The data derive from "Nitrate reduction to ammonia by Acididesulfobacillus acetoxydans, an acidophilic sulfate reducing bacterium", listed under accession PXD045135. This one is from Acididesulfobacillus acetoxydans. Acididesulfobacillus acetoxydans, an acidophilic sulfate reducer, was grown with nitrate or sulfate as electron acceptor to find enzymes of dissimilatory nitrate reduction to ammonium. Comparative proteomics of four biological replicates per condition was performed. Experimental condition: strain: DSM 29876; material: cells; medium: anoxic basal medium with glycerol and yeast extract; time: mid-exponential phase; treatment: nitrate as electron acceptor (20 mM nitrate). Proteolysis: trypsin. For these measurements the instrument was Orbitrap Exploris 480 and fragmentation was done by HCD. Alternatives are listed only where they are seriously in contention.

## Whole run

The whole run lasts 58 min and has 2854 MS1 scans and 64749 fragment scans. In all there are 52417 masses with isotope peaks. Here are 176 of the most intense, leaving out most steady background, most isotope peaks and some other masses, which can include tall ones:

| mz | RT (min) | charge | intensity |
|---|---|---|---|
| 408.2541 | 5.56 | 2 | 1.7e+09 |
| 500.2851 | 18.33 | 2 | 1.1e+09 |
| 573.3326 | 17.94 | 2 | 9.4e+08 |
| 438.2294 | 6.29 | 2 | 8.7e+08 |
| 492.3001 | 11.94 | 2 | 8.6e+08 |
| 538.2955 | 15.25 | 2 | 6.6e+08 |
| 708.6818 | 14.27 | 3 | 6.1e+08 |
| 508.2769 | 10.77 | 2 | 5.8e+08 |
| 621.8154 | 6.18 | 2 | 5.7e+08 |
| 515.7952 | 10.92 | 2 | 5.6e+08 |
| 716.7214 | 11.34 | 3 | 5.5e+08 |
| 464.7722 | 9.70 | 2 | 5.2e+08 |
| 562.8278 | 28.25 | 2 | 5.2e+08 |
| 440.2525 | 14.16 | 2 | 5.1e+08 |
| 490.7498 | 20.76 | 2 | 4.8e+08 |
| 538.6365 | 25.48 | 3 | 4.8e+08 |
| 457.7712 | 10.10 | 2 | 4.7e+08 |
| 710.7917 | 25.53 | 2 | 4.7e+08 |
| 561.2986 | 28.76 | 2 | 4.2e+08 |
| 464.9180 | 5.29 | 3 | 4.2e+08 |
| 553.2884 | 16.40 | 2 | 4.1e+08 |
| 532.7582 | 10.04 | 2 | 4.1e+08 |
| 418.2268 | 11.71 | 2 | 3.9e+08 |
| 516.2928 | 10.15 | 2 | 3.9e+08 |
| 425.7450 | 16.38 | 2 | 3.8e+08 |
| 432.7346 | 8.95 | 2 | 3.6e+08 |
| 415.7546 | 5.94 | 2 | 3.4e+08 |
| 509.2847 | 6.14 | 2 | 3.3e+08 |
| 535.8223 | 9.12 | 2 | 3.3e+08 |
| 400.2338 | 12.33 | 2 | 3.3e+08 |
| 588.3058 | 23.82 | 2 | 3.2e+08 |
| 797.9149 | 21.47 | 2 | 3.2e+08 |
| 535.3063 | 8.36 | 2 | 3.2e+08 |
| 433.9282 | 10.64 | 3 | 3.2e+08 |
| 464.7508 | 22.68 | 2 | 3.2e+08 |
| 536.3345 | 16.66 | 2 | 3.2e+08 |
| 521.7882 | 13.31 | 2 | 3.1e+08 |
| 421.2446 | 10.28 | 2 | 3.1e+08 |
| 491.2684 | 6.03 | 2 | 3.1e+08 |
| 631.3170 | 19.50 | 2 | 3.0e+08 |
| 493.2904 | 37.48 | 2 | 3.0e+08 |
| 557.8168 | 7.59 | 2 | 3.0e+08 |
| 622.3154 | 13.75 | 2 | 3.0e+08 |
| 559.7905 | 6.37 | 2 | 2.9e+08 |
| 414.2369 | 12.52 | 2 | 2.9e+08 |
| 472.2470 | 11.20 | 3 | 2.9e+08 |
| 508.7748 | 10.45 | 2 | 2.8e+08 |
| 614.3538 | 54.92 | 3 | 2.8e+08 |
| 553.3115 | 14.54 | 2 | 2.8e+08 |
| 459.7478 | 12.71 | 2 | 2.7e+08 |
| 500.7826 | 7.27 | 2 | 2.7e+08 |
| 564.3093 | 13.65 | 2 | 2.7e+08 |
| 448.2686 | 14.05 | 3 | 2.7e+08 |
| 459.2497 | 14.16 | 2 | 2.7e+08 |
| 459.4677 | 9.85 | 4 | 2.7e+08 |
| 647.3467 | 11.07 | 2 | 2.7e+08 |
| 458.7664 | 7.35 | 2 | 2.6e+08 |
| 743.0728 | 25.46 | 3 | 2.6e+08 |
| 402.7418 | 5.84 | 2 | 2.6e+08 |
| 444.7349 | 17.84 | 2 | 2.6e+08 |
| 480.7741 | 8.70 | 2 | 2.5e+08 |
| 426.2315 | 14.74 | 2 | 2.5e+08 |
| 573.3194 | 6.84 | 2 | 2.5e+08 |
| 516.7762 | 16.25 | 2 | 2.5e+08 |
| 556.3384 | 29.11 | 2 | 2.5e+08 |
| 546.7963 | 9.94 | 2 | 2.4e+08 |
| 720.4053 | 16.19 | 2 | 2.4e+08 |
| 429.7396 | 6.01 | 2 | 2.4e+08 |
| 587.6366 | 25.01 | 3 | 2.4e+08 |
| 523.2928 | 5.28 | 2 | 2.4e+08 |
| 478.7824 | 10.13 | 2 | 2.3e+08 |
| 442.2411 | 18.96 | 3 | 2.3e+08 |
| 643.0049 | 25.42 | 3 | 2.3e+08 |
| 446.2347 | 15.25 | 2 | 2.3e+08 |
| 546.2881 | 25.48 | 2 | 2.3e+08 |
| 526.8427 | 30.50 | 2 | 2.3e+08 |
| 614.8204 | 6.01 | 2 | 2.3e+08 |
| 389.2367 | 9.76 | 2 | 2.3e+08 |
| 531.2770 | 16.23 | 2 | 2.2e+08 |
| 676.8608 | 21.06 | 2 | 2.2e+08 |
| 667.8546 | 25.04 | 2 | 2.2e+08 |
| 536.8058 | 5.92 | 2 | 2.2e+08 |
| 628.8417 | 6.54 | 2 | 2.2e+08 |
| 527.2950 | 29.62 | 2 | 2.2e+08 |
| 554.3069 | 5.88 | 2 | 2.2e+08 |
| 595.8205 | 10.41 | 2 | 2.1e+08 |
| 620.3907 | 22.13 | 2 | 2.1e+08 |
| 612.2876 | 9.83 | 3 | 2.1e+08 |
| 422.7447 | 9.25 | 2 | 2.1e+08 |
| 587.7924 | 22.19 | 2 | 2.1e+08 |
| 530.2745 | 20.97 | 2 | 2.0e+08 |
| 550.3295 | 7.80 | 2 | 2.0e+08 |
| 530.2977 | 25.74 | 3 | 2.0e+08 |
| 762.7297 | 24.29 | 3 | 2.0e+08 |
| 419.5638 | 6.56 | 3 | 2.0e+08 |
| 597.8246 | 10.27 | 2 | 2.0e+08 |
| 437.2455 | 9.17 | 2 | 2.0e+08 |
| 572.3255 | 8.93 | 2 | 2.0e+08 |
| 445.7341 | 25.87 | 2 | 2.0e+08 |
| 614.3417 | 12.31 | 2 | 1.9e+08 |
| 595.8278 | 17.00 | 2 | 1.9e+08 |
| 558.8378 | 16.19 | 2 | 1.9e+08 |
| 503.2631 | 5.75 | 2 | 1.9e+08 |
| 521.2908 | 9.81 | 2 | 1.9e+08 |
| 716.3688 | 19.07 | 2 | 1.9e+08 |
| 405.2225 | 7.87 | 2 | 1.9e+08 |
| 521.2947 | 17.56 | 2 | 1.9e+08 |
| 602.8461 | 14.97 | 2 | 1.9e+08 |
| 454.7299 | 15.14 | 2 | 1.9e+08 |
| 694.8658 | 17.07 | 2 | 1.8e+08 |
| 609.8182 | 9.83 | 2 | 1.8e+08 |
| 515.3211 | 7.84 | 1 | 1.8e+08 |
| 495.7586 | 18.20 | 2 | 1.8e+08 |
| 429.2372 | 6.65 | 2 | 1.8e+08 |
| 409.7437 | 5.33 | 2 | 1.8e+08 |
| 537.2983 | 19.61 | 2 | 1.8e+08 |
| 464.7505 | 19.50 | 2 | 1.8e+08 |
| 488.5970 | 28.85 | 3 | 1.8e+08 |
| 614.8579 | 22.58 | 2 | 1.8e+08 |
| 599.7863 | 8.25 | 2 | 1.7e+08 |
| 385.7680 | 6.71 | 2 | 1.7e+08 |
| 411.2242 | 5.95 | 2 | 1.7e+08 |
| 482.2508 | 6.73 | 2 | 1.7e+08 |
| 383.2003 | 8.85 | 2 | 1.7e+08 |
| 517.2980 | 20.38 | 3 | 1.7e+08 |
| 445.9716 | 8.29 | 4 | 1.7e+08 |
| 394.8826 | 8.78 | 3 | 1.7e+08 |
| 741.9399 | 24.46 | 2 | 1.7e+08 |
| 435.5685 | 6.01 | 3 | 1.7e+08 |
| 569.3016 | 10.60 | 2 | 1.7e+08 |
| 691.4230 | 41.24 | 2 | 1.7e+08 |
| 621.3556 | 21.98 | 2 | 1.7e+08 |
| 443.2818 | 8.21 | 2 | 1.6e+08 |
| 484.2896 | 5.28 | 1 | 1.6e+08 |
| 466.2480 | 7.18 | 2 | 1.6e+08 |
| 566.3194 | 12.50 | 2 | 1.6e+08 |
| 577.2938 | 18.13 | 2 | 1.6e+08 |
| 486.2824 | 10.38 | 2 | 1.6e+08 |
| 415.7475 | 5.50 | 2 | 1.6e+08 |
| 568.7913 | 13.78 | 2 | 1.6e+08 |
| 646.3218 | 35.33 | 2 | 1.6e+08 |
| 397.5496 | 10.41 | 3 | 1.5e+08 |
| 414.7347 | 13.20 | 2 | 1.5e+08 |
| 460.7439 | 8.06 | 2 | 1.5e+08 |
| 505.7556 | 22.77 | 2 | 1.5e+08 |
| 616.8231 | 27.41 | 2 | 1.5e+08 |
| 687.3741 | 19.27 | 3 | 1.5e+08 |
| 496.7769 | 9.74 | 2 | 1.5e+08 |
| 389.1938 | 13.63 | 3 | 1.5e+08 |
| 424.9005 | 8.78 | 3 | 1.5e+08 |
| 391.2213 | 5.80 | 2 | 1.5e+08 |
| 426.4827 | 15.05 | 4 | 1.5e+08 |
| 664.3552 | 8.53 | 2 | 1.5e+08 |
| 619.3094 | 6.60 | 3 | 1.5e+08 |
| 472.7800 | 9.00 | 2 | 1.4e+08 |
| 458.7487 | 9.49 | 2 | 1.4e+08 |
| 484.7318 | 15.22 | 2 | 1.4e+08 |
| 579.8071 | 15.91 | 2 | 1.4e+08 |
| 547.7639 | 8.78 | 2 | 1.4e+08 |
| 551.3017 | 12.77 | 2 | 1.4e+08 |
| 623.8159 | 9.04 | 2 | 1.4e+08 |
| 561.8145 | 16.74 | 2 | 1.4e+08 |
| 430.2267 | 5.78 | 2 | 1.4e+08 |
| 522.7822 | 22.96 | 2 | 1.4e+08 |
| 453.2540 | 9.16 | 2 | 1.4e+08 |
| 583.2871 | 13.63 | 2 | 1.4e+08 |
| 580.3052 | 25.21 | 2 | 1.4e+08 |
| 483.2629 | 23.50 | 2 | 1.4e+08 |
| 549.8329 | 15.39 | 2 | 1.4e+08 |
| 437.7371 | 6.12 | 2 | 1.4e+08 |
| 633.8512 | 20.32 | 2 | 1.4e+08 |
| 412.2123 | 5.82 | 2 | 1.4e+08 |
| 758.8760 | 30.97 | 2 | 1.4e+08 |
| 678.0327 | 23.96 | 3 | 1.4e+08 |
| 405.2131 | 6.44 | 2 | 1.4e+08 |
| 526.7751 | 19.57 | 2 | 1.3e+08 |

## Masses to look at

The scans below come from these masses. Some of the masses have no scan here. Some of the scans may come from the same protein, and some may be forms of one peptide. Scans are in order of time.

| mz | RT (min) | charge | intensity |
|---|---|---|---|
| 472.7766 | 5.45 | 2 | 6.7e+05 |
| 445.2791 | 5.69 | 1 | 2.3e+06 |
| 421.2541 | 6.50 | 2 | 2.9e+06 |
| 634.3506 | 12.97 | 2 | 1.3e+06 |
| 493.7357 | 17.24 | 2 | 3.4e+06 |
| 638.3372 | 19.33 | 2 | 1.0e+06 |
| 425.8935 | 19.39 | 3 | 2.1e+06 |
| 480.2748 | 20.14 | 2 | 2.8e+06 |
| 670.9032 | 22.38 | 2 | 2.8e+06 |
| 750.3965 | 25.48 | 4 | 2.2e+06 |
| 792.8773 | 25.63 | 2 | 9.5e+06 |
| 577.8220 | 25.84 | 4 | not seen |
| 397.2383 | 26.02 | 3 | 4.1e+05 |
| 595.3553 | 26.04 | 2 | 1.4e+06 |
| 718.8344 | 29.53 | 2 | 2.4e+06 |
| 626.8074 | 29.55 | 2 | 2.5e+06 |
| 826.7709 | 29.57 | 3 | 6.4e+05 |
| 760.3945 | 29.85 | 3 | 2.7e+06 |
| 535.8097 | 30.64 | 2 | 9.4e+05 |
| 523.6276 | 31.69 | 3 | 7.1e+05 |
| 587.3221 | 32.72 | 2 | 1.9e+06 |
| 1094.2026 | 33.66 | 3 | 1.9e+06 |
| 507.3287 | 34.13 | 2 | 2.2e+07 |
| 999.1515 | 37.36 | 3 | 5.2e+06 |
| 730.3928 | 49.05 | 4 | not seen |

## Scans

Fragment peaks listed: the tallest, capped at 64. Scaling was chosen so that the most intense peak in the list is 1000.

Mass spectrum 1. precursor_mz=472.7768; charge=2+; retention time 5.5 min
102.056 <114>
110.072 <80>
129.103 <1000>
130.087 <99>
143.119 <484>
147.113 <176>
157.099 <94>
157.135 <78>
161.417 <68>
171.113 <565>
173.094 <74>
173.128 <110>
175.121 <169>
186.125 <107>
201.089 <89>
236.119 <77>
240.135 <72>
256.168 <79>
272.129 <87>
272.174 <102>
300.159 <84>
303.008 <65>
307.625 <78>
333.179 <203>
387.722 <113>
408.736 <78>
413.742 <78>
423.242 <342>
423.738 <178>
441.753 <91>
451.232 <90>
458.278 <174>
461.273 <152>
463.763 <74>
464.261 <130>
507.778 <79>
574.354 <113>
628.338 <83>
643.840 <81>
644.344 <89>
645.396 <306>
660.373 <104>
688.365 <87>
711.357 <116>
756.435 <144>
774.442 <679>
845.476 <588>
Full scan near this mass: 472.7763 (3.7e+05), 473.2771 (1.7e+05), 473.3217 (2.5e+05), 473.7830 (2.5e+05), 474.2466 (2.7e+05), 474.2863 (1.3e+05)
Possible identities:
- VAEALKADK	99%
Source protein: Acetylglutamate kinase (argB, A0A8S0XVE9)
Peak annotations:
| m/z | ion |
|---|---|
| 147.113 | y1 +K |
| 333.179 | y3 +AD |
| 461.273 | y4 +K |
| 574.354 | y5 +L |
| 645.396 | y6 +A |
| 774.442 | y7 +E |
| 387.722 | y7 2+ |
| 845.476 | y8 +A |
| 423.242 | y8 2+ |
| 171.113 | b2 +VA |
| 300.159 | b3 +E |
| 129.103 | y1-H2O |
| 130.087 | y1-NH3 |
| 756.435 | y7-H2O |
| 143.119 | a2 |
| 464.261 | p-NH3 2+ |
| 173.094 | int(AE-CO) |
| 201.089 | int(AE) |
| 102.056 | immonium E |

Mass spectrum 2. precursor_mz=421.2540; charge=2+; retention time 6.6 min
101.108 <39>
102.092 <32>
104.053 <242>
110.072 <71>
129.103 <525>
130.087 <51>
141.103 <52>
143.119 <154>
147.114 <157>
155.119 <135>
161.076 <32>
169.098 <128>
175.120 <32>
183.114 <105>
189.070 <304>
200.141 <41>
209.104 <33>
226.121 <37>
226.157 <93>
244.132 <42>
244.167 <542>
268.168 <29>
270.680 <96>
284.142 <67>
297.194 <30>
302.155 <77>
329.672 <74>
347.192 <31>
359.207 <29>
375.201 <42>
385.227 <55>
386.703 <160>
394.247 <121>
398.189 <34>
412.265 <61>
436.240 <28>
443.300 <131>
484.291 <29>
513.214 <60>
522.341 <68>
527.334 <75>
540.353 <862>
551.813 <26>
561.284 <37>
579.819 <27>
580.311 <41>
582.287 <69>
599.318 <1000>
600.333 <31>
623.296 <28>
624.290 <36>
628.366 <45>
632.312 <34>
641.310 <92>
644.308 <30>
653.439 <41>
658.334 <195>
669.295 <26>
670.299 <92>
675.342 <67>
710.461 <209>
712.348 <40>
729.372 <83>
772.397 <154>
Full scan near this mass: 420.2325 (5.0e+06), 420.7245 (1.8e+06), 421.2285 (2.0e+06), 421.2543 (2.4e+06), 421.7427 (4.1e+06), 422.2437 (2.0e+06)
Possible identities:
- MGLPPAKK	99%
Source protein: DNA polymerase I (polA, A0A8S0WPX1)
Peak annotations:
| m/z | ion |
|---|---|
| 147.114 | y1 +K |
| 443.300 | y4 +PAK |
| 540.353 | y5 +P |
| 270.680 | y5 2+ |
| 653.439 | y6 +L |
| 710.461 | y7 +G |
| 189.070 | b2 +MG |
| 302.155 | b3 +L |
| 129.103 | y1-H2O |
| 130.087 | y1-NH3 |
| 284.142 | b3-H2O |
| 161.076 | a2 |
| 268.168 | int(GLP) |
| 297.194 | int(PAK) |
| 394.247 | int(PPAK) |
| 101.108 | immonium K |
| 104.053 | immonium M |

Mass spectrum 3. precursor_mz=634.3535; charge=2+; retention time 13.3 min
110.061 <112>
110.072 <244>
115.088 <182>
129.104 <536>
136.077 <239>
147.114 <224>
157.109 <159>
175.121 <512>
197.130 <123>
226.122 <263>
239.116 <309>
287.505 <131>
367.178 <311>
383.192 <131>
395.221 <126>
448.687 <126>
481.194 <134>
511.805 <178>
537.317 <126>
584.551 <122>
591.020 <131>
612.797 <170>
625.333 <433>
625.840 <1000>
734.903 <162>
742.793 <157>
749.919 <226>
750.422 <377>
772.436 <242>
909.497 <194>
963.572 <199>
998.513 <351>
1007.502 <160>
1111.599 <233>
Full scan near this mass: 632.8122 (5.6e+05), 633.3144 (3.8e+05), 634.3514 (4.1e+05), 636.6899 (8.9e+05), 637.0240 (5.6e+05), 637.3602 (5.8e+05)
Possible identities:
- RIPELYHPSR	99%
Source protein: DNA polymerase I (polA, A0A8S0WPX1)
Peak annotations:
| m/z | ion |
|---|---|
| 175.121 | y1 +R |
| 998.513 | y8 |
| 1111.599 | y9 +I |
| 772.436 | b6 |
| 909.497 | b7 +H |
| 157.109 | y1-H2O |
| 625.840 | p-NH3 2+ |
| 110.072 | immonium H |
| 136.077 | immonium Y |

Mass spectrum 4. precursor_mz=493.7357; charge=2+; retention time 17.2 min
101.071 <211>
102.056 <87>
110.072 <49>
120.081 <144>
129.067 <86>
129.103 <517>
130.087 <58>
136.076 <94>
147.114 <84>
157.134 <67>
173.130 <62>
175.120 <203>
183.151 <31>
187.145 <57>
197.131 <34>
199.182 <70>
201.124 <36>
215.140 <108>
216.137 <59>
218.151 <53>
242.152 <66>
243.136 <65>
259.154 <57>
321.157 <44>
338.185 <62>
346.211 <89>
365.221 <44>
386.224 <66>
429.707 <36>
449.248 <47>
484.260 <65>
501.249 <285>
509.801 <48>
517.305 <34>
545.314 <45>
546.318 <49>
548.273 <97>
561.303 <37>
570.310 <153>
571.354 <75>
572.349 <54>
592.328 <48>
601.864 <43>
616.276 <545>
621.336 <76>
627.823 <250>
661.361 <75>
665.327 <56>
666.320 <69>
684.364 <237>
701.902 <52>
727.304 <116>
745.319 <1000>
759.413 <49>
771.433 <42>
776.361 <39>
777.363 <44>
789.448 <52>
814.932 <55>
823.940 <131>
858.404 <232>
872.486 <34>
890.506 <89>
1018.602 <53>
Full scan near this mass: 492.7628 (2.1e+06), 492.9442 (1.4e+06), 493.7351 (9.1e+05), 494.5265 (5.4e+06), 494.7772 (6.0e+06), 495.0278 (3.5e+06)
Possible identities:
- GAIEDYYR	99%
Source protein: NIF system FeS cluster assembly, NifU, N-terminal (DEACI_2117, A0A8S0X594)
Peak annotations:
| m/z | ion |
|---|---|
| 175.120 | y1 +R |
| 338.185 | y2 +Y |
| 501.249 | y3 +Y |
| 616.276 | y4 +D |
| 745.319 | y5 +E |
| 858.404 | y6 +I |
| 429.707 | y6 2+ |
| 129.067 | b2 +GA |
| 242.152 | b3 +I |
| 321.157 | y2-NH3 |
| 727.304 | y5-H2O |
| 101.071 | a2 |
| 215.140 | int(IE-CO) |
| 243.136 | int(IE) |
| 102.056 | immonium E |
| 136.076 | immonium Y |
Another precursor seems to contribute: ISKEDAEALKTKLSDAGAK (4+), giving y1 147.114, b2 201.124, y2 218.151, y4 346.211, y6 548.273, y8 789.448, y10 1018.602

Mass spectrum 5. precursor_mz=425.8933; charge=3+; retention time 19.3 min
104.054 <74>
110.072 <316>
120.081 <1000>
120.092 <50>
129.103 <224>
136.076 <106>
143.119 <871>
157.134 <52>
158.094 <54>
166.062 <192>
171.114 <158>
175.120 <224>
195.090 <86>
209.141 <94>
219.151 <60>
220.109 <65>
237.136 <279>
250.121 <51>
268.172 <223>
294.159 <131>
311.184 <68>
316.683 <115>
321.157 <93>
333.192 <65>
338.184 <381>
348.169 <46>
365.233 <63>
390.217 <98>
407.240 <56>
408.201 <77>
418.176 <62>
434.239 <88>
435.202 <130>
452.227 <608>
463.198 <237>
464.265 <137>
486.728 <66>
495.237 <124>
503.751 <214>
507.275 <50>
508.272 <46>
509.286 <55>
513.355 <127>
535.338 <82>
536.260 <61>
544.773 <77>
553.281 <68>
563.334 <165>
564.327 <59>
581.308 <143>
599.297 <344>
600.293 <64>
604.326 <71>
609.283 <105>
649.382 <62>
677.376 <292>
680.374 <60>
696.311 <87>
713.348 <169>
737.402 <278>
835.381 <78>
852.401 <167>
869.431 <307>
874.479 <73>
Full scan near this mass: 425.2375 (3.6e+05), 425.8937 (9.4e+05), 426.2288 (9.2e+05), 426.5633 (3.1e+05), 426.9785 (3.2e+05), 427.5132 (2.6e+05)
Possible identities:
- GIVHGVNFNYR	99%
Source protein: Oxidoreductase family, NAD-binding Rossmann fold (DEACI_3317, A0A8S0W4W3)
Peak annotations:
| m/z | ion |
|---|---|
| 175.120 | y1 +R |
| 338.184 | y2 +Y |
| 452.227 | y3 +N |
| 599.297 | y4 +F |
| 713.348 | y5 +N |
| 869.431 | y7 +GV |
| 503.751 | y8 2+ +H |
| 553.281 | y9 2+ +V |
| 171.114 | b2 +GI |
| 407.240 | b4 +VH |
| 464.265 | b5 +G |
| 563.334 | b6 +V |
| 677.376 | b7 +N |
| 158.094 | y1-NH3 |
| 321.157 | y2-NH3 |
| 435.202 | y3-NH3 |
| 696.311 | y5-NH3 |
| 852.401 | y7-NH3 |
| 495.237 | y8-NH3 2+ |
| 544.773 | y9-NH3 2+ |
| 143.119 | a2 |
| 535.338 | a6 |
| 649.382 | a7 |
| 195.090 | int(HG) |
| 209.141 | int(VH-CO) |
| 237.136 | int(VH) |
| 294.159 | int(VHG) |
| 408.201 | int(HGVN) |
| 110.072 | immonium H |
| 120.081 | immonium F |
| 136.076 | immonium Y |

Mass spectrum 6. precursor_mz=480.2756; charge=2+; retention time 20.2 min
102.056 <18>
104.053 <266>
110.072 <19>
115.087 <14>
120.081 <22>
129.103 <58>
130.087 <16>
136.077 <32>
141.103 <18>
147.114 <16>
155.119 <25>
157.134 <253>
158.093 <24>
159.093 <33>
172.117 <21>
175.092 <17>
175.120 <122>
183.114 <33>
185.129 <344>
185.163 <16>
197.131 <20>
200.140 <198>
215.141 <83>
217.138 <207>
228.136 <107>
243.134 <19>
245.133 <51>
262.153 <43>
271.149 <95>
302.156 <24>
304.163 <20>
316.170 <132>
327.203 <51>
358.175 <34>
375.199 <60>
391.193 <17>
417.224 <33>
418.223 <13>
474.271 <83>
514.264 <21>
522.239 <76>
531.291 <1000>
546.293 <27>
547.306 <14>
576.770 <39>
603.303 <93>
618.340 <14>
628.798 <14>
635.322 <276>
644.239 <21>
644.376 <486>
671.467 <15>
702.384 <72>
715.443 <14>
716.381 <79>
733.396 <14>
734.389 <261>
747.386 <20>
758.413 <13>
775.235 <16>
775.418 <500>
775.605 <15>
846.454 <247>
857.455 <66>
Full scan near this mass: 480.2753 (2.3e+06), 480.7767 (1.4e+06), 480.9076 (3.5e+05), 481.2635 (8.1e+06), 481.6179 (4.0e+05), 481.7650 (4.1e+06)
Possible identities:
- LAMIGVAER	99%
Source protein: DNA polymerase I (polA, A0A8S0WPX1)
Peak annotations:
| m/z | ion |
|---|---|
| 175.120 | y1 +R |
| 304.163 | y2 +E |
| 375.199 | y3 +A |
| 474.271 | y4 +V |
| 531.291 | y5 +G |
| 644.376 | y6 +I |
| 775.418 | y7 +M |
| 846.454 | y8 +A |
| 185.129 | b2 +LA |
| 316.170 | b3 +M |
| 158.093 | y1-NH3 |
| 358.175 | y3-NH3 |
| 514.264 | y5-NH3 |
| 157.134 | a2 |
| 217.138 | int(MI-CO) |
| 245.133 | int(MI) |
| 302.156 | int(MIG) |
| 102.056 | immonium E |
| 104.053 | immonium M |
Another precursor seems to contribute: NLVLMESR (2+), giving b2 228.136, y2 262.153, b3 327.203, y3 391.193, y4 522.239, y5 635.322, y6 734.389

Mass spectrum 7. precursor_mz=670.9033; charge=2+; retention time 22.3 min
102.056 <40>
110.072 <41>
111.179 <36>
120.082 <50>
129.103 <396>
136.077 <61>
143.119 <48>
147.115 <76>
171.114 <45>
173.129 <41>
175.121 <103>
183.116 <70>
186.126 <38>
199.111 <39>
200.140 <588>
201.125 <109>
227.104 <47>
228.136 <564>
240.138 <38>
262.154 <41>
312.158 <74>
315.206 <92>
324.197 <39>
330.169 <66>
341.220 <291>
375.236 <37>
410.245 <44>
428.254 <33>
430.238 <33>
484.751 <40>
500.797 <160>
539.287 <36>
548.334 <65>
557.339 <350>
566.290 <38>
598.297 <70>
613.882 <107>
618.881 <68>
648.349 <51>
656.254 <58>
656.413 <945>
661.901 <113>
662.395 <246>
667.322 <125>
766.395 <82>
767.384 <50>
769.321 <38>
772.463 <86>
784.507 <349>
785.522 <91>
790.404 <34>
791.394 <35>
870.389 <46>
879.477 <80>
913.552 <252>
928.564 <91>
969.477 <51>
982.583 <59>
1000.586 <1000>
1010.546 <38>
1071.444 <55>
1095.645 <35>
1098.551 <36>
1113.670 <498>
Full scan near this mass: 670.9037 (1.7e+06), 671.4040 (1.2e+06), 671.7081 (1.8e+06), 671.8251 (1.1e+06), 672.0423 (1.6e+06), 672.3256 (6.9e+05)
Possible identities:
- NLLSEKPLALSR	99%
Source protein: Oxidoreductase family, NAD-binding Rossmann fold (DEACI_3317, A0A8S0W4W3)
Peak annotations:
| m/z | ion |
|---|---|
| 175.121 | y1 +R |
| 262.154 | y2 +S |
| 375.236 | y3 +L |
| 656.413 | y6 +PLA |
| 784.507 | y7 +K |
| 913.552 | y8 +E |
| 1000.586 | y9 +S |
| 500.797 | y9 2+ |
| 1113.670 | y10 +L |
| 557.339 | y10 2+ |
| 613.882 | y11 2+ +L |
| 228.136 | b2 +NL |
| 341.220 | b3 +L |
| 428.254 | b4 +S |
| 982.583 | y9-H2O |
| 548.334 | y10-H2O 2+ |
| 324.197 | b3-NH3 |
| 410.245 | b4-H2O |
| 539.287 | b5-H2O |
| 200.140 | a2 |
| 661.901 | p-H2O 2+ |
| 662.395 | p-NH3 2+ |
| 173.129 | int(LS-CO) |
| 183.116 | int(LS-H2O) |
| 201.125 | int(LS) |
| 312.158 | int(LSE-H2O) |
| 330.169 | int(LSE) |
| 102.056 | immonium E |

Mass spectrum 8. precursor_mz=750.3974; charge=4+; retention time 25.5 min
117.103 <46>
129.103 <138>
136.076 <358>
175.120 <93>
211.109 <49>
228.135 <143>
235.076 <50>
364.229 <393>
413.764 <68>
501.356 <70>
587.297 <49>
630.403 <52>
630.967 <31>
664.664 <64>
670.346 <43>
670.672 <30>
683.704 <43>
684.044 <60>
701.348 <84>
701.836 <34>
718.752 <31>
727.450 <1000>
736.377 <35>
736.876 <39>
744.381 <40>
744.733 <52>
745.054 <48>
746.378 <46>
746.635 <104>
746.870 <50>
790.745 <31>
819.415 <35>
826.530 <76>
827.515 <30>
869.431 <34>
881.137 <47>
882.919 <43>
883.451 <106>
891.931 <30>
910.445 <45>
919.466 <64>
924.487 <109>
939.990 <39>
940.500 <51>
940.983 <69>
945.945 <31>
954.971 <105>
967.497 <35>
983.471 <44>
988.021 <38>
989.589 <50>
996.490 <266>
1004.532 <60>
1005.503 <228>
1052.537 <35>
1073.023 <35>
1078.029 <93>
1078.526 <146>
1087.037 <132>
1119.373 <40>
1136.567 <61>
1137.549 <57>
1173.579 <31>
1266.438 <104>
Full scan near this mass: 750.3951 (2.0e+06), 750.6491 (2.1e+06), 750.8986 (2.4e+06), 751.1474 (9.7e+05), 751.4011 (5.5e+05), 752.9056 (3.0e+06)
Possible identities:
- VQMALSHEEPDRVPFTATYVPEVVKR	90%
Source protein: Uroporphyrinogen decarboxylase (DEACI_1917, A0A8S0XX02)
Peak annotations:
| m/z | ion |
|---|---|
| 175.120 | y1 +R |
| 501.356 | y4 +VVK |
| 630.403 | y5 +E |
| 727.450 | y6 +P |
| 364.229 | y6 2+ |
| 826.530 | y7 +V |
| 413.764 | y7 2+ |
| 989.589 | y8 +Y |
| 744.733 | y19 3+ |
| 819.415 | y21 3+ +SH |
| 924.487 | y24 3+ +MAL |
| 228.135 | b2 +VQ |
| 746.870 | b13 2+ |
| 919.466 | b16 2+ +PFT |
| 954.971 | b17 2+ +A |
| 1005.503 | b18 2+ +T |
| 670.672 | b18 3+ |
| 1087.037 | b19 2+ +Y |
| 1136.567 | b20 2+ +V |
| 211.109 | b2-NH3 |
| 910.445 | b16-H2O 2+ |
| 996.490 | b18-H2O 2+ |
| 1078.029 | b19-H2O 2+ |
| 1078.526 | b19-NH3 2+ |
| 136.076 | immonium Y |

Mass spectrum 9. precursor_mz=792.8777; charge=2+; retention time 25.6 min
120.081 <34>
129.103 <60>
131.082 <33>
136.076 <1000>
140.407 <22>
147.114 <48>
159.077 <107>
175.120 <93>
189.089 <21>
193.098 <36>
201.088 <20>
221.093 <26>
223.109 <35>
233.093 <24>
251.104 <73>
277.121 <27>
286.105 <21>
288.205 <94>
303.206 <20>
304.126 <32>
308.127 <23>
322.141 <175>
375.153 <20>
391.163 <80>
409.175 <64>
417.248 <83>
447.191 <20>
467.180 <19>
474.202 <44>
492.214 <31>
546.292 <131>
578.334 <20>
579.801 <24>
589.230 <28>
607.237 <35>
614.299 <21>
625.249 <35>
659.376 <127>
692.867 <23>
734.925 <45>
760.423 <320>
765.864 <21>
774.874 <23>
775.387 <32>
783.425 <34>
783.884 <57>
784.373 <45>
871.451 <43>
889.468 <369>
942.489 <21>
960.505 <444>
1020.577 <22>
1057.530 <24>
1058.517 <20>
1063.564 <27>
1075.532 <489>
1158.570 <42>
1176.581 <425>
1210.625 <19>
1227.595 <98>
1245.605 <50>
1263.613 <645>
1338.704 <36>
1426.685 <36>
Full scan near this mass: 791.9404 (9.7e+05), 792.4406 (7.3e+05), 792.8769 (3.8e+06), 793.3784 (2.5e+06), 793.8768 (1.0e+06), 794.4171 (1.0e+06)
Possible identities:
- TGYSTDAETLEELR	99%
Source protein: DNA polymerase I (polA, A0A8S0WPX1)
Peak annotations:
| m/z | ion |
|---|---|
| 175.120 | y1 +R |
| 288.205 | y2 +L |
| 417.248 | y3 +E |
| 546.292 | y4 +E |
| 659.376 | y5 +L |
| 760.423 | y6 +T |
| 889.468 | y7 +E |
| 960.505 | y8 +A |
| 1075.532 | y9 +D |
| 1176.581 | y10 +T |
| 1263.613 | y11 +S |
| 1426.685 | y12 +Y |
| 159.077 | b2 +TG |
| 322.141 | b3 +Y |
| 409.175 | b4 +S |
| 625.249 | b6 +TD |
| 871.451 | y7-H2O |
| 942.489 | y8-H2O |
| 1057.530 | y9-H2O |
| 1158.570 | y10-H2O |
| 1245.605 | y11-H2O |
| 391.163 | b4-H2O |
| 492.214 | b5-H2O |
| 607.237 | b6-H2O |
| 131.082 | a2 |
| 189.089 | int(ST) |
| 193.098 | int(GY-CO) |
| 201.088 | int(AE) |
| 221.093 | int(GY) |
| 223.109 | int(YS-CO) |
| 233.093 | int(YS-H2O) |
| 251.104 | int(YS) |
| 308.127 | int(GYS) |
| 375.153 | int(STDA) |
| 467.180 | int(YSTD) |
| 136.076 | immonium Y |

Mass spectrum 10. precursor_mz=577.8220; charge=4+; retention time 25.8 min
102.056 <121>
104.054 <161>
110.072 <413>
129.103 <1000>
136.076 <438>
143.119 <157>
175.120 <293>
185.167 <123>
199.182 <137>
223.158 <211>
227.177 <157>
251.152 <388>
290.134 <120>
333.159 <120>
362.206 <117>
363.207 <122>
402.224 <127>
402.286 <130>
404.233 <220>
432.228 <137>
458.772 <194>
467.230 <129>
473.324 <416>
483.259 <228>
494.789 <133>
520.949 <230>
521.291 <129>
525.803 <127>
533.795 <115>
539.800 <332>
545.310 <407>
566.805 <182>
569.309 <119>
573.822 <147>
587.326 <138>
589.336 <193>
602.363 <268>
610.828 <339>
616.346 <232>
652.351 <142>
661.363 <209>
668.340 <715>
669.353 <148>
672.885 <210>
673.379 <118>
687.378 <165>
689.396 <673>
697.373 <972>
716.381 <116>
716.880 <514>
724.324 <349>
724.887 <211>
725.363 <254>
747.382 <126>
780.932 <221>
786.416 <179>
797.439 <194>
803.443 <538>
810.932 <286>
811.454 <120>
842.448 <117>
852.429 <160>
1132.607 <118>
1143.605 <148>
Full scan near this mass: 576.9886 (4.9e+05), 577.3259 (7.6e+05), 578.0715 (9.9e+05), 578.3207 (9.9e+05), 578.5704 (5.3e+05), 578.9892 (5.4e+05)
Possible identities: unknown

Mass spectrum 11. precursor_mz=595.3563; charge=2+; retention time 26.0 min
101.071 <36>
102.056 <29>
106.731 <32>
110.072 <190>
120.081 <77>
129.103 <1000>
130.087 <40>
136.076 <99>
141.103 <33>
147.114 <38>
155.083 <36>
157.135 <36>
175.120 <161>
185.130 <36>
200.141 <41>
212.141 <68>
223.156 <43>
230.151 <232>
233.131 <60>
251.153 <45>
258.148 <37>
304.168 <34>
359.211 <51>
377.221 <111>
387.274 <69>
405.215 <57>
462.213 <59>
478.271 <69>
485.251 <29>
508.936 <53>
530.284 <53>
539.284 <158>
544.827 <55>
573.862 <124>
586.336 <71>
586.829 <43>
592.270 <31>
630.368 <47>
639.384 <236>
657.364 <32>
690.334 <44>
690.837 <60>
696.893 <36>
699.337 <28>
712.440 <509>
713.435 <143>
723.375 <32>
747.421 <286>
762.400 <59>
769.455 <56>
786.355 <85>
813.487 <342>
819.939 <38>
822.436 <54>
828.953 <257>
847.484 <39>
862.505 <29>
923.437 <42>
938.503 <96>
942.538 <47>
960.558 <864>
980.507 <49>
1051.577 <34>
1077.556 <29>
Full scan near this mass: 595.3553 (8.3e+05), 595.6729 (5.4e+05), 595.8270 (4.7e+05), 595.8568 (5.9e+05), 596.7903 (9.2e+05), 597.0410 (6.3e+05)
Possible identities:
- TKFTPLDLVR	99%
Source protein: DNA polymerase I (polA, A0A8S0WPX1)
Peak annotations:
| m/z | ion |
|---|---|
| 175.120 | y1 +R |
| 387.274 | y3 +LV |
| 712.440 | y6 +PLD |
| 813.487 | y7 +T |
| 960.558 | y8 +F |
| 544.827 | y9 2+ +K |
| 230.151 | b2 +TK |
| 377.221 | b3 +F |
| 478.271 | b4 +T |
| 942.538 | y8-H2O |
| 212.141 | b2-H2O |
| 359.211 | b3-H2O |
| 120.081 | immonium F |

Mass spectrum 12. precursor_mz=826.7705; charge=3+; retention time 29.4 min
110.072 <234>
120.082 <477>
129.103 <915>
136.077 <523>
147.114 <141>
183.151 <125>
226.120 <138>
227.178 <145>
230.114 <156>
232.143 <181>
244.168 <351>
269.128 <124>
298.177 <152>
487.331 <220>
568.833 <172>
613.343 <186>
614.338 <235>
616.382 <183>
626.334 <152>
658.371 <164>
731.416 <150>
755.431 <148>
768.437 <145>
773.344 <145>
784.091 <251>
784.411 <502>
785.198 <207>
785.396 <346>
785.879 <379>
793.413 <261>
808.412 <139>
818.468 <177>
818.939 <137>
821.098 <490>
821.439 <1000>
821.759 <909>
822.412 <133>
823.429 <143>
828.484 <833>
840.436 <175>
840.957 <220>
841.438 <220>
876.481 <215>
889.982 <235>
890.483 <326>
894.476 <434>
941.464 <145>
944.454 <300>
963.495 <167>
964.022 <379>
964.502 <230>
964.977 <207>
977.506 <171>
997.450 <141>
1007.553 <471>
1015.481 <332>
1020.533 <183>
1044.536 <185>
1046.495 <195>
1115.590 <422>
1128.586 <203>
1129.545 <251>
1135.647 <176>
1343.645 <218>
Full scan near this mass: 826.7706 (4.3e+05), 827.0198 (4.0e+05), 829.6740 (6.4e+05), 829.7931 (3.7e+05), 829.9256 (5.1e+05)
Possible identities:
- ERVIDESDALTNKLYDEIRAK	90%
Source protein: Universal stress protein UspA-like protein (DEACI_0472, A0A8S0VVN4)
Peak annotations:
| m/z | ion |
|---|---|
| 147.114 | y1 +K |
| 487.331 | y4 +IRA |
| 244.168 | y4 2+ |
| 616.382 | y5 +E |
| 731.416 | y6 +D |
| 894.476 | y7 +Y |
| 1007.553 | y8 +L |
| 1135.647 | y9 +K |
| 1015.481 | b9 |
| 1343.645 | b12 +LTN |
| 129.103 | y1-H2O |
| 269.128 | b2-NH3 |
| 997.450 | b9-H2O |
| 784.411 | b14-NH3 2+ |
| 821.098 | p-NH3 3+ |
| 136.077 | immonium Y |
| 821.439 | p-NH3 3+ iso1 |

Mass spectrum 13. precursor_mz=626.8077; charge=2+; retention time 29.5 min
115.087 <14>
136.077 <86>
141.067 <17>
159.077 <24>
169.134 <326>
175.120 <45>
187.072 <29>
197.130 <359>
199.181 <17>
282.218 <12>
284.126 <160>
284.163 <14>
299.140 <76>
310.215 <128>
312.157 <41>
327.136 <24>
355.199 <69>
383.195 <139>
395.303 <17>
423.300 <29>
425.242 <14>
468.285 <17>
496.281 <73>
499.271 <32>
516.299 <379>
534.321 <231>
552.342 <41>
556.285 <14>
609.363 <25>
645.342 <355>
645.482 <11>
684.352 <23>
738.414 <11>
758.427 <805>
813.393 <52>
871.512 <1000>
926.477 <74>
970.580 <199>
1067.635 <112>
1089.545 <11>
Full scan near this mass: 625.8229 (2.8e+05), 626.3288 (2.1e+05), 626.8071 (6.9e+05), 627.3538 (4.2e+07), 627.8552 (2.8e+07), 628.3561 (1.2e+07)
Possible identities:
- YYIEQYFAR	90%
Source protein: DNA polymerase I (polA, A0A8S0WPX1)
Peak annotations:
| m/z | ion |
|---|---|
| 175.120 | y1 +R |
| 556.285 | y4 +YFA |
| 684.352 | y5 +Q |
| 813.393 | y6 +E |
| 926.477 | y7 +I |
| 1089.545 | y8 +Y |
| 327.136 | b2 +YY |
| 299.140 | a2 |
| 136.077 | immonium Y |
Another precursor seems to contribute: ADPVILEPIMR (2+), giving b2 187.072, b3 284.126, b4 383.195, b5 496.281, y4 516.299, b6 609.363, y5 645.342, y6 758.427, y7 871.512, y8 970.580, y9 1067.635

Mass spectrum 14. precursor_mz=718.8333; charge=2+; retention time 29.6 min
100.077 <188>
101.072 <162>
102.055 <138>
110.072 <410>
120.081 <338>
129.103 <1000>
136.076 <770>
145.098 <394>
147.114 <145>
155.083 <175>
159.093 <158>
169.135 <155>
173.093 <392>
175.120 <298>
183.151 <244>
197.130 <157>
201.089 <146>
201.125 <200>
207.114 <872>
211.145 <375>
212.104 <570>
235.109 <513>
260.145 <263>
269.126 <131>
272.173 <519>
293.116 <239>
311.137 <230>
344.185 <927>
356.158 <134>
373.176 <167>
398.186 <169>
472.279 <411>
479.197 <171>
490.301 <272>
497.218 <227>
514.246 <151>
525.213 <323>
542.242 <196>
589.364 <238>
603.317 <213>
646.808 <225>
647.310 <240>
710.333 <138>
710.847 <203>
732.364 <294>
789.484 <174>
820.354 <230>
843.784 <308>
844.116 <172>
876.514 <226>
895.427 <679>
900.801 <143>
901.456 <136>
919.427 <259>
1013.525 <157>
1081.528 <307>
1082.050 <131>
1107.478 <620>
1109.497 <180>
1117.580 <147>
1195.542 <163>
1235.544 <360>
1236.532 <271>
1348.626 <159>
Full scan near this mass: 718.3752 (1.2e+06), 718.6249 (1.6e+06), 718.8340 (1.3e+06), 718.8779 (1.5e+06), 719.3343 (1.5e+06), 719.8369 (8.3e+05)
Possible identities:
- SGPNWYEMKPLD	99%
Source protein: DNA polymerase I (polA, A0A8S0WPX1)
Peak annotations:
| m/z | ion |
|---|---|
| 344.185 | y3 +PLD |
| 472.279 | y4 +K |
| 603.317 | y5 +M |
| 732.364 | y6 +E |
| 895.427 | y7 +Y |
| 1081.528 | y8 +W |
| 1195.542 | y9 +N |
| 646.808 | y10 2+ +P |
| 356.158 | b4 |
| 542.242 | b5 +W |
| 525.213 | b5-NH3 |
| 514.246 | a5 |
| 710.333 | p-NH3 2+ |
| 269.126 | int(GPN) |
| 398.186 | int(PNW) |
| 479.197 | int(WYE) |
| 102.055 | immonium E |
| 136.076 | immonium Y |
| 159.093 | immonium W |
| 647.310 | y10 2+ iso1 |

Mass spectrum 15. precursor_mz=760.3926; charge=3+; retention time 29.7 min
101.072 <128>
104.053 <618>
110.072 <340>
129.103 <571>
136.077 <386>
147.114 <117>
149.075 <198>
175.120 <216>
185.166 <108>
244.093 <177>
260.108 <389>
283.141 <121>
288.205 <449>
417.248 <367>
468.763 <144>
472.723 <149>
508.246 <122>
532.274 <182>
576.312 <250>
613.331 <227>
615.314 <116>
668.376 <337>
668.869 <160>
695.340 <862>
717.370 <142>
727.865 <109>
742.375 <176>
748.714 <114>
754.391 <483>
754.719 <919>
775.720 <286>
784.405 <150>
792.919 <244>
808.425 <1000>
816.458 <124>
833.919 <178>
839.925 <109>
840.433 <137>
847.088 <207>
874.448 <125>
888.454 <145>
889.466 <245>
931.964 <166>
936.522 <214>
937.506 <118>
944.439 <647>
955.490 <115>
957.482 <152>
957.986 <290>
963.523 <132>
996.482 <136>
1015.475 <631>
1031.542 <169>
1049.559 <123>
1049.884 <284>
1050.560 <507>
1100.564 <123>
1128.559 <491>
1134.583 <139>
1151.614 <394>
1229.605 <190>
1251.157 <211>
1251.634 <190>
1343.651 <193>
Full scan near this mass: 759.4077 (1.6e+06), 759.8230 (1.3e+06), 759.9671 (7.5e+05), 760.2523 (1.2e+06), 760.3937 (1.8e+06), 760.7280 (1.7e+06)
Compared with scan 12, this peptide measures about 199.13 Da lighter. The peaks in common include scan 12's b9 and b12. Moved by the same mass: that scan's y4 to 288.205 (y2 here), y5 to 417.248 (y3 here), y6 to 532.274 (y4 here), y7 to 695.340 (y5 here), y8 to 808.425 (y6 here).
Possible identities:
- ERVIDESDALTNKLYDEIR	99%
Source protein: Universal stress protein UspA-like protein (DEACI_0472, A0A8S0VVN4)
Peak annotations:
| m/z | ion |
|---|---|
| 175.120 | y1 +R |
| 288.205 | y2 +I |
| 417.248 | y3 +E |
| 532.274 | y4 +D |
| 695.340 | y5 +Y |
| 808.425 | y6 +L |
| 936.522 | y7 +K |
| 468.763 | y7 2+ |
| 1050.560 | y8 +N |
| 1151.614 | y9 +T |
| 576.312 | y9 2+ |
| 668.376 | y11 2+ +AL |
| 833.919 | y14 2+ +ESD |
| 613.331 | b5 |
| 742.375 | b6 +E |
| 944.439 | b8 +SD |
| 472.723 | b8 2+ |
| 1015.475 | b9 +A |
| 508.246 | b9 2+ |
| 1128.559 | b10 +L |
| 1229.605 | b11 +T |
| 615.314 | b11 2+ |
| 1343.651 | b12 +N |
| 792.919 | b14 2+ +KL |
| 874.448 | b15 2+ +Y |
| 931.964 | b16 2+ +D |
| 996.482 | b17 2+ +E |
| 1134.583 | y9-NH3 |
| 717.370 | y12-NH3 2+ |
| 727.865 | b13-NH3 2+ |
| 784.405 | b14-NH3 2+ |
| 1100.564 | a10 |
| 754.391 | p-H2O 3+ |
| 754.719 | p-NH3 3+ |
| 136.077 | immonium Y |

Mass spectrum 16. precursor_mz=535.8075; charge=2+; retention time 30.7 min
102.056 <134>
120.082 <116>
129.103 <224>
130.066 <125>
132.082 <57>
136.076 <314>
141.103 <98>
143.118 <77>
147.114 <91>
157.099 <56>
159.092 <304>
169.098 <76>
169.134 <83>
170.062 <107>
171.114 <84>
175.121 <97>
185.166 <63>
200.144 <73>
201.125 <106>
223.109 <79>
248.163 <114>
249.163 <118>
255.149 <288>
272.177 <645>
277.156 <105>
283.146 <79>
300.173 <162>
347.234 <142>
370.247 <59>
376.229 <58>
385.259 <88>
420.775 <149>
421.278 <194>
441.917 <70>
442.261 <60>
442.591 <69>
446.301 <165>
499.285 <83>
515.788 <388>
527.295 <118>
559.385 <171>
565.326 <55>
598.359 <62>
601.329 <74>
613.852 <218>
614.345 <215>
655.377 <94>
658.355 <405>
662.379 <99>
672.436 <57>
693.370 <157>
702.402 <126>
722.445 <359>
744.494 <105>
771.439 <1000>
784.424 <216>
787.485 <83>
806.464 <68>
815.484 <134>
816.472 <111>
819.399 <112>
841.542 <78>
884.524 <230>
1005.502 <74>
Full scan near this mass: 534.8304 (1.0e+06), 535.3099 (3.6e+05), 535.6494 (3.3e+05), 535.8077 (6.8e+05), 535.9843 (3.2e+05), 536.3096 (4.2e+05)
Possible identities:
- WLLGSELPR	99%
Source protein: Cobyrinate a,c-diamide synthase (cbiA, A0A8S0WZD9)
Peak annotations:
| m/z | ion |
|---|---|
| 175.121 | y1 +R |
| 272.177 | y2 +P |
| 385.259 | y3 +L |
| 601.329 | y5 +SE |
| 658.355 | y6 +G |
| 771.439 | y7 +L |
| 884.524 | y8 +L |
| 300.173 | b2 +WL |
| 255.149 | y2-NH3 |
| 527.295 | p-NH3 2+ |
| 102.056 | immonium E |
| 159.092 | immonium W |
Another precursor seems to contribute: GLKAEVGEVYLVVTK (3+), giving y1 147.114, b2 171.114, y2 248.163, y3 347.234, b4 370.247, y4 446.301, y5 559.385, b6 598.359, b7 655.377, y6 722.445, b8 784.424

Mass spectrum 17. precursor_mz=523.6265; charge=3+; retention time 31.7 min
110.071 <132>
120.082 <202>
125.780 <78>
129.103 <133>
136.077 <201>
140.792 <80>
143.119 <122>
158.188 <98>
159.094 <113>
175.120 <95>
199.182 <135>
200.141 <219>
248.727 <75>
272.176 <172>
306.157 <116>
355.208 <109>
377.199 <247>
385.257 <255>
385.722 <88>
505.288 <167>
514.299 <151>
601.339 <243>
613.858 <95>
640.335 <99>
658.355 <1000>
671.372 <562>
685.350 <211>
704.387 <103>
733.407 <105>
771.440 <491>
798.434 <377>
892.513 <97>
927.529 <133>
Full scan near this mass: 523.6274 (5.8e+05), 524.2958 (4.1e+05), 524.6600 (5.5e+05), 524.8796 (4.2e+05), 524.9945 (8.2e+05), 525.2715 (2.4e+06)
Against scan 16, the neutral mass is about 498.26 Da heavier. Recurring here: that scan's y1, y2, y3, y5, y6 and y7. Moved by the same mass: scan 16's b2 to 798.434 (b6 here).
Possible identities:
- NLDRWLLGSELPR	99%
Source protein: Cobyrinate a,c-diamide synthase (cbiA, A0A8S0WZD9)
Peak annotations:
| m/z | ion |
|---|---|
| 175.120 | y1 +R |
| 272.176 | y2 +P |
| 385.257 | y3 +L |
| 514.299 | y4 +E |
| 601.339 | y5 +S |
| 658.355 | y6 +G |
| 771.440 | y7 +L |
| 613.858 | y10 2+ +RWL |
| 671.372 | y11 2+ +D |
| 685.350 | b5 |
| 798.434 | b6 +L |
| 640.335 | y6-H2O |
| 200.141 | a2 |
| 159.094 | immonium W |

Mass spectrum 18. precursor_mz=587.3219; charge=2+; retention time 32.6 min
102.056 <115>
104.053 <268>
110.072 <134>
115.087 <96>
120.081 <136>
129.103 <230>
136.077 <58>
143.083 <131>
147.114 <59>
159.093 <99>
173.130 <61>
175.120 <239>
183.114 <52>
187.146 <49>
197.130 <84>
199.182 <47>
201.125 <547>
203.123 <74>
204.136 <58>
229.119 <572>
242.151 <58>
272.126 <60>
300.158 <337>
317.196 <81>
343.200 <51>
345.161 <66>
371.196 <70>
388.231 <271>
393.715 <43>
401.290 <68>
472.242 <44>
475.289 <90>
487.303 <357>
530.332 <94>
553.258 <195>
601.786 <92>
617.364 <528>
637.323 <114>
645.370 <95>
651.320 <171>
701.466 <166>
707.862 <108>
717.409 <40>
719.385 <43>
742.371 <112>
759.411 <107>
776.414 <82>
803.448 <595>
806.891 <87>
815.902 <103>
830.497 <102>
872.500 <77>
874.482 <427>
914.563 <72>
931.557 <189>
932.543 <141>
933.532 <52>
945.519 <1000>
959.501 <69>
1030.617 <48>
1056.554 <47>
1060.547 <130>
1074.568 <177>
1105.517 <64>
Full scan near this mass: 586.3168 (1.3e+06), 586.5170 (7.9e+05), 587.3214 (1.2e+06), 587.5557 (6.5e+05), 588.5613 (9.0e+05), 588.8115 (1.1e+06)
Possible identities:
- VEAAWSELLR	99%
Source protein: DNA polymerase I (polA, A0A8S0WPX1)
Peak annotations:
| m/z | ion |
|---|---|
| 175.120 | y1 +R |
| 401.290 | y3 +LL |
| 530.332 | y4 +E |
| 617.364 | y5 +S |
| 803.448 | y6 +W |
| 874.482 | y7 +A |
| 945.519 | y8 +A |
| 1074.568 | y9 +E |
| 229.119 | b2 +VE |
| 300.158 | b3 +A |
| 371.196 | b4 +A |
| 393.715 | y6-NH3 2+ |
| 1056.554 | y9-H2O |
| 201.125 | a2 |
| 272.126 | int(EAA) |
| 102.056 | immonium E |
| 159.093 | immonium W |
Another precursor seems to contribute: AAVTEIISALGK (2+), giving b2 143.083, y1 147.114, y2 204.136, b3 242.151, b4 343.200, b5 472.242, y5 475.289, y8 830.497, y9 931.557, y10 1030.617

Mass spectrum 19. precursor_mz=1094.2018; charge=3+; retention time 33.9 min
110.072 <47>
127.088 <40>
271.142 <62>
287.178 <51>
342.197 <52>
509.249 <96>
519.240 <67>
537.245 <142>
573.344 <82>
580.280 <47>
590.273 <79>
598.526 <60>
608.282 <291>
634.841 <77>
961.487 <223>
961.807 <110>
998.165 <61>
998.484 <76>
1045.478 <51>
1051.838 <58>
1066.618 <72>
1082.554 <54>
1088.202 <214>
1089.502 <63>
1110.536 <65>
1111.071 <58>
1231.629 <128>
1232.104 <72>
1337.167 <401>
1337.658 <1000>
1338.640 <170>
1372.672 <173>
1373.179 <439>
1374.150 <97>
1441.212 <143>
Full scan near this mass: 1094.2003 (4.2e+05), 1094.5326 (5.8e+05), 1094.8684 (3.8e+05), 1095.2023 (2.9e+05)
Possible identities:
- EAAQHAPDLEYSWLNTWPTTPSPDLRER	60%
Source protein: Universal stress protein UspA-like protein (DEACI_0472, A0A8S0VVN4), if the peptide is right
Peak annotations:
| m/z | ion |
|---|---|
| 573.344 | y4 |
| 287.178 | y4 2+ |
| 634.841 | y11 2+ |
| 1337.167 | y22 2+ |
| 1372.672 | y23 2+ +A |
| 1441.212 | y24 2+ +H |
| 537.245 | b5 |
| 608.282 | b6 +A |
| 519.240 | b5-H2O |
| 590.273 | b6-H2O |
| 1045.478 | b10-NH3 |
| 509.249 | a5 |
| 1088.202 | p-H2O 3+ |
| 271.142 | int(AAQ) |
| 110.072 | immonium H |
| 1337.658 | y22 2+ iso1 |
| 1373.179 | y23 2+ iso1 |

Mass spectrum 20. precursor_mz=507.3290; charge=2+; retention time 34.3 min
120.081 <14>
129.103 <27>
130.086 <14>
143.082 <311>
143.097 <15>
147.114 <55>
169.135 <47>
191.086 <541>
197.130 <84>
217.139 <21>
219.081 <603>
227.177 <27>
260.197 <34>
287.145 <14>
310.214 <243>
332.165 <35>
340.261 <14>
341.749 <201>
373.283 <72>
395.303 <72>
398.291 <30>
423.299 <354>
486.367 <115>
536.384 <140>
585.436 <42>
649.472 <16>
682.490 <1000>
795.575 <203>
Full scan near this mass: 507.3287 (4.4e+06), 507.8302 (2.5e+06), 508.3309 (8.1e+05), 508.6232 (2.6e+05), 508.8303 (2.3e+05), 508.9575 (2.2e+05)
Possible identities:
- SMIPVLLIK	99%
Source protein: Universal stress protein UspA-like protein (DEACI_0472, A0A8S0VVN4)
Peak annotations:
| m/z | ion |
|---|---|
| 147.114 | y1 +K |
| 260.197 | y2 +I |
| 373.283 | y3 +L |
| 486.367 | y4 +L |
| 585.436 | y5 +V |
| 682.490 | y6 +P |
| 341.749 | y6 2+ |
| 795.575 | y7 +I |
| 398.291 | y7 2+ |
| 219.081 | b2 +SM |
| 332.165 | b3 +I |
| 129.103 | y1-H2O |
| 130.086 | y1-NH3 |
| 191.086 | a2 |
| 169.135 | int(PV-CO) |
| 197.130 | int(PV) |
| 227.177 | int(LL) |
| 310.214 | int(IPV) |
| 340.261 | int(LLI) |
| 423.299 | int(IPVL) |
| 536.384 | int(PVLLI) |

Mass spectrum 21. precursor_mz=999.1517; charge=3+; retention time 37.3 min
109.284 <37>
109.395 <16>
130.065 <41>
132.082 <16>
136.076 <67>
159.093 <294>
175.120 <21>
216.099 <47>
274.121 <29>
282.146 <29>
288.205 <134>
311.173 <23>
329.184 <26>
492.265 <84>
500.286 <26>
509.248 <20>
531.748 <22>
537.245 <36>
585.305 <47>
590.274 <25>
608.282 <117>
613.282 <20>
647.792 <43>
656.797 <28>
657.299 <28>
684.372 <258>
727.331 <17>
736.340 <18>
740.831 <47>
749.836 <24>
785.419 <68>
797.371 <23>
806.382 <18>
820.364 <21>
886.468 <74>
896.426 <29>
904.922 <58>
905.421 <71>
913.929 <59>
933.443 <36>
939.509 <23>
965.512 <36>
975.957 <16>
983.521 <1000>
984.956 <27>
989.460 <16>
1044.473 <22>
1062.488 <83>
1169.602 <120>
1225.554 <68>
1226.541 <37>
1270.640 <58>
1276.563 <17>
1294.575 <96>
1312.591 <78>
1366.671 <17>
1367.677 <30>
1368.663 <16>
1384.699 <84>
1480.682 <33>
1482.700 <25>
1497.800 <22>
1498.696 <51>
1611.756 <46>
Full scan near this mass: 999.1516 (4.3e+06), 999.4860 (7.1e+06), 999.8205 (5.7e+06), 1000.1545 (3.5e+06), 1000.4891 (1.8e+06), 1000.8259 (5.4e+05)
Possible identities:
- EAAQHAPDLEYSWLNTWPTTPSPDLR	99%
Source protein: Universal stress protein UspA-like protein (DEACI_0472, A0A8S0VVN4)
Peak annotations:
| m/z | ion |
|---|---|
| 175.120 | y1 +R |
| 288.205 | y2 +L |
| 500.286 | y4 +PD |
| 684.372 | y6 +PS |
| 785.419 | y7 +T |
| 886.468 | y8 +T |
| 983.521 | y9 +P |
| 492.265 | y9 2+ |
| 1169.602 | y10 +W |
| 585.305 | y10 2+ |
| 1270.640 | y11 +T |
| 1384.699 | y12 +N |
| 537.245 | b5 |
| 608.282 | b6 +A |
| 820.364 | b8 +PD |
| 933.443 | b9 +L |
| 1062.488 | b10 +E |
| 531.748 | b10 2+ |
| 1225.554 | b11 +Y |
| 613.282 | b11 2+ |
| 1312.591 | b12 +S |
| 656.797 | b12 2+ |
| 749.836 | b13 2+ +W |
| 1611.756 | b14 +L |
| 806.382 | b14 2+ |
| 913.929 | b16 2+ +NT |
| 965.512 | y9-H2O |
| 1367.677 | y12-NH3 |
| 590.274 | b6-H2O |
| 1044.473 | b10-H2O |
| 1294.575 | b12-H2O |
| 647.792 | b12-H2O 2+ |
| 740.831 | b13-H2O 2+ |
| 797.371 | b14-H2O 2+ |
| 904.922 | b16-H2O 2+ |
| 905.421 | b16-NH3 2+ |
| 509.248 | a5 |
| 216.099 | int(NT) |
| 274.121 | int(SW) |
| 282.146 | int(PSP) |
| 311.173 | int(LNT-H2O) |
| 329.184 | int(LNT) |
| 136.076 | immonium Y |
| 159.093 | immonium W |
| 657.299 | b12 2+ iso1 |

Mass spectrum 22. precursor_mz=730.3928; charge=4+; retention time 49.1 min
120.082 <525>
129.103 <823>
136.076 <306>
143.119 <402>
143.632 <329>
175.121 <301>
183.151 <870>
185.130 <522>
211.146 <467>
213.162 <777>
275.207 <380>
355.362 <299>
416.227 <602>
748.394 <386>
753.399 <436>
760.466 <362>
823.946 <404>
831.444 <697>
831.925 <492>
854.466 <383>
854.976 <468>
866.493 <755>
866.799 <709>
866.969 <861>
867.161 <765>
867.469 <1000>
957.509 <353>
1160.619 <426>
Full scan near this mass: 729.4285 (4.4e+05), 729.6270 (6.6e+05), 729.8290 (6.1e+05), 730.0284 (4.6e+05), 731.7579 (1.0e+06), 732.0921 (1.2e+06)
Possible identities: unidentified

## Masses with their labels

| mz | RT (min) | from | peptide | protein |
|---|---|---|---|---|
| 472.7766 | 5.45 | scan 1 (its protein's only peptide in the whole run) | VAEALKADK | argB (rests on one peptide) |
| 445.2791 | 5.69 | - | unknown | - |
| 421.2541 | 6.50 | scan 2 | MGLPPAKK | polA |
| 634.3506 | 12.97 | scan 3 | RIPELYHPSR | polA |
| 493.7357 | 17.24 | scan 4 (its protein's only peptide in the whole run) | GAIEDYYR | NIF system FeS cluster assembly, NifU, N-terminal (A0A8S0X594) (rests on one peptide) |
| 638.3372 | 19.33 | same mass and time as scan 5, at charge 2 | GIVHGVNFNYR | Oxidoreductase family, NAD-binding Rossmann fold (A0A8S0W4W3) |
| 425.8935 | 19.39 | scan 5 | GIVHGVNFNYR | Oxidoreductase family, NAD-binding Rossmann fold (A0A8S0W4W3) |
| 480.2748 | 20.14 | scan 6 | LAMIGVAER | polA |
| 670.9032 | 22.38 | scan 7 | NLLSEKPLALSR | Oxidoreductase family, NAD-binding Rossmann fold (A0A8S0W4W3) |
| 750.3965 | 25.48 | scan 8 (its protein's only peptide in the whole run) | VQMALSHEEPDRVPFTATYVPEVVKR | Uroporphyrinogen decarboxylase (A0A8S0XX02) (rests on one peptide) |
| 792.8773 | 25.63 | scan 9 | TGYSTDAETLEELR | polA |
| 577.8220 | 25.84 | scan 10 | unknown | - |
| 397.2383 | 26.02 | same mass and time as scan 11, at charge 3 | TKFTPLDLVR | polA |
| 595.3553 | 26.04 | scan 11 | TKFTPLDLVR | polA |
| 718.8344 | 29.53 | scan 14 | SGPNWYEMKPLD | polA |
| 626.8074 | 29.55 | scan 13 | YYIEQYFAR | polA |
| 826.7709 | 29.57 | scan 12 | ERVIDESDALTNKLYDEIRAK | Universal stress protein UspA-like protein (A0A8S0VVN4) |
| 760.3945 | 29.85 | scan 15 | ERVIDESDALTNKLYDEIR | Universal stress protein UspA-like protein (A0A8S0VVN4) |
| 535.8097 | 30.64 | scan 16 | WLLGSELPR | cbiA |
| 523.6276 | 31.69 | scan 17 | NLDRWLLGSELPR | cbiA |
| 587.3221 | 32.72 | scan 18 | VEAAWSELLR | polA |
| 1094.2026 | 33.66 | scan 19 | EAAQHAPDLEYSWLNTWPTTPSPDLRER (uncertain) | Universal stress protein UspA-like protein (A0A8S0VVN4), if the peptide is right |
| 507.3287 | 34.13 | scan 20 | SMIPVLLIK | Universal stress protein UspA-like protein (A0A8S0VVN4) |
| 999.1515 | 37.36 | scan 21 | EAAQHAPDLEYSWLNTWPTTPSPDLR | Universal stress protein UspA-like protein (A0A8S0VVN4) |
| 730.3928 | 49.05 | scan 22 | unknown | - |

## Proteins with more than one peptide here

- Scans 2, 3, 6, 9, 11, 13, 14 and 18: 8 peptides of DNA polymerase I (polA, A0A8S0WPX1). These scans cover residues 489-498, 542-551, 658-665, 668-681, 848-856, 886-895, 920-928 and 980-991 of its 991 residues.
- Scans 5 and 7: 2 peptides of Oxidoreductase family, NAD-binding Rossmann fold (DEACI_3317, A0A8S0W4W3). These scans cover residues 91-102 and 116-126 of its 404 residues.
- Scans 12, 15, 20 and 21: 4 peptides of Universal stress protein UspA-like protein (DEACI_0472, A0A8S0VVN4). These scans cover residues 45-91 and 159-167 of its 177 residues. Scan 19 may belong here too.
- Scans 16 and 17: 2 peptides of Cobyrinate a,c-diamide synthase (cbiA, A0A8S0WZD9). These scans cover residues 60-72 of its 525 residues.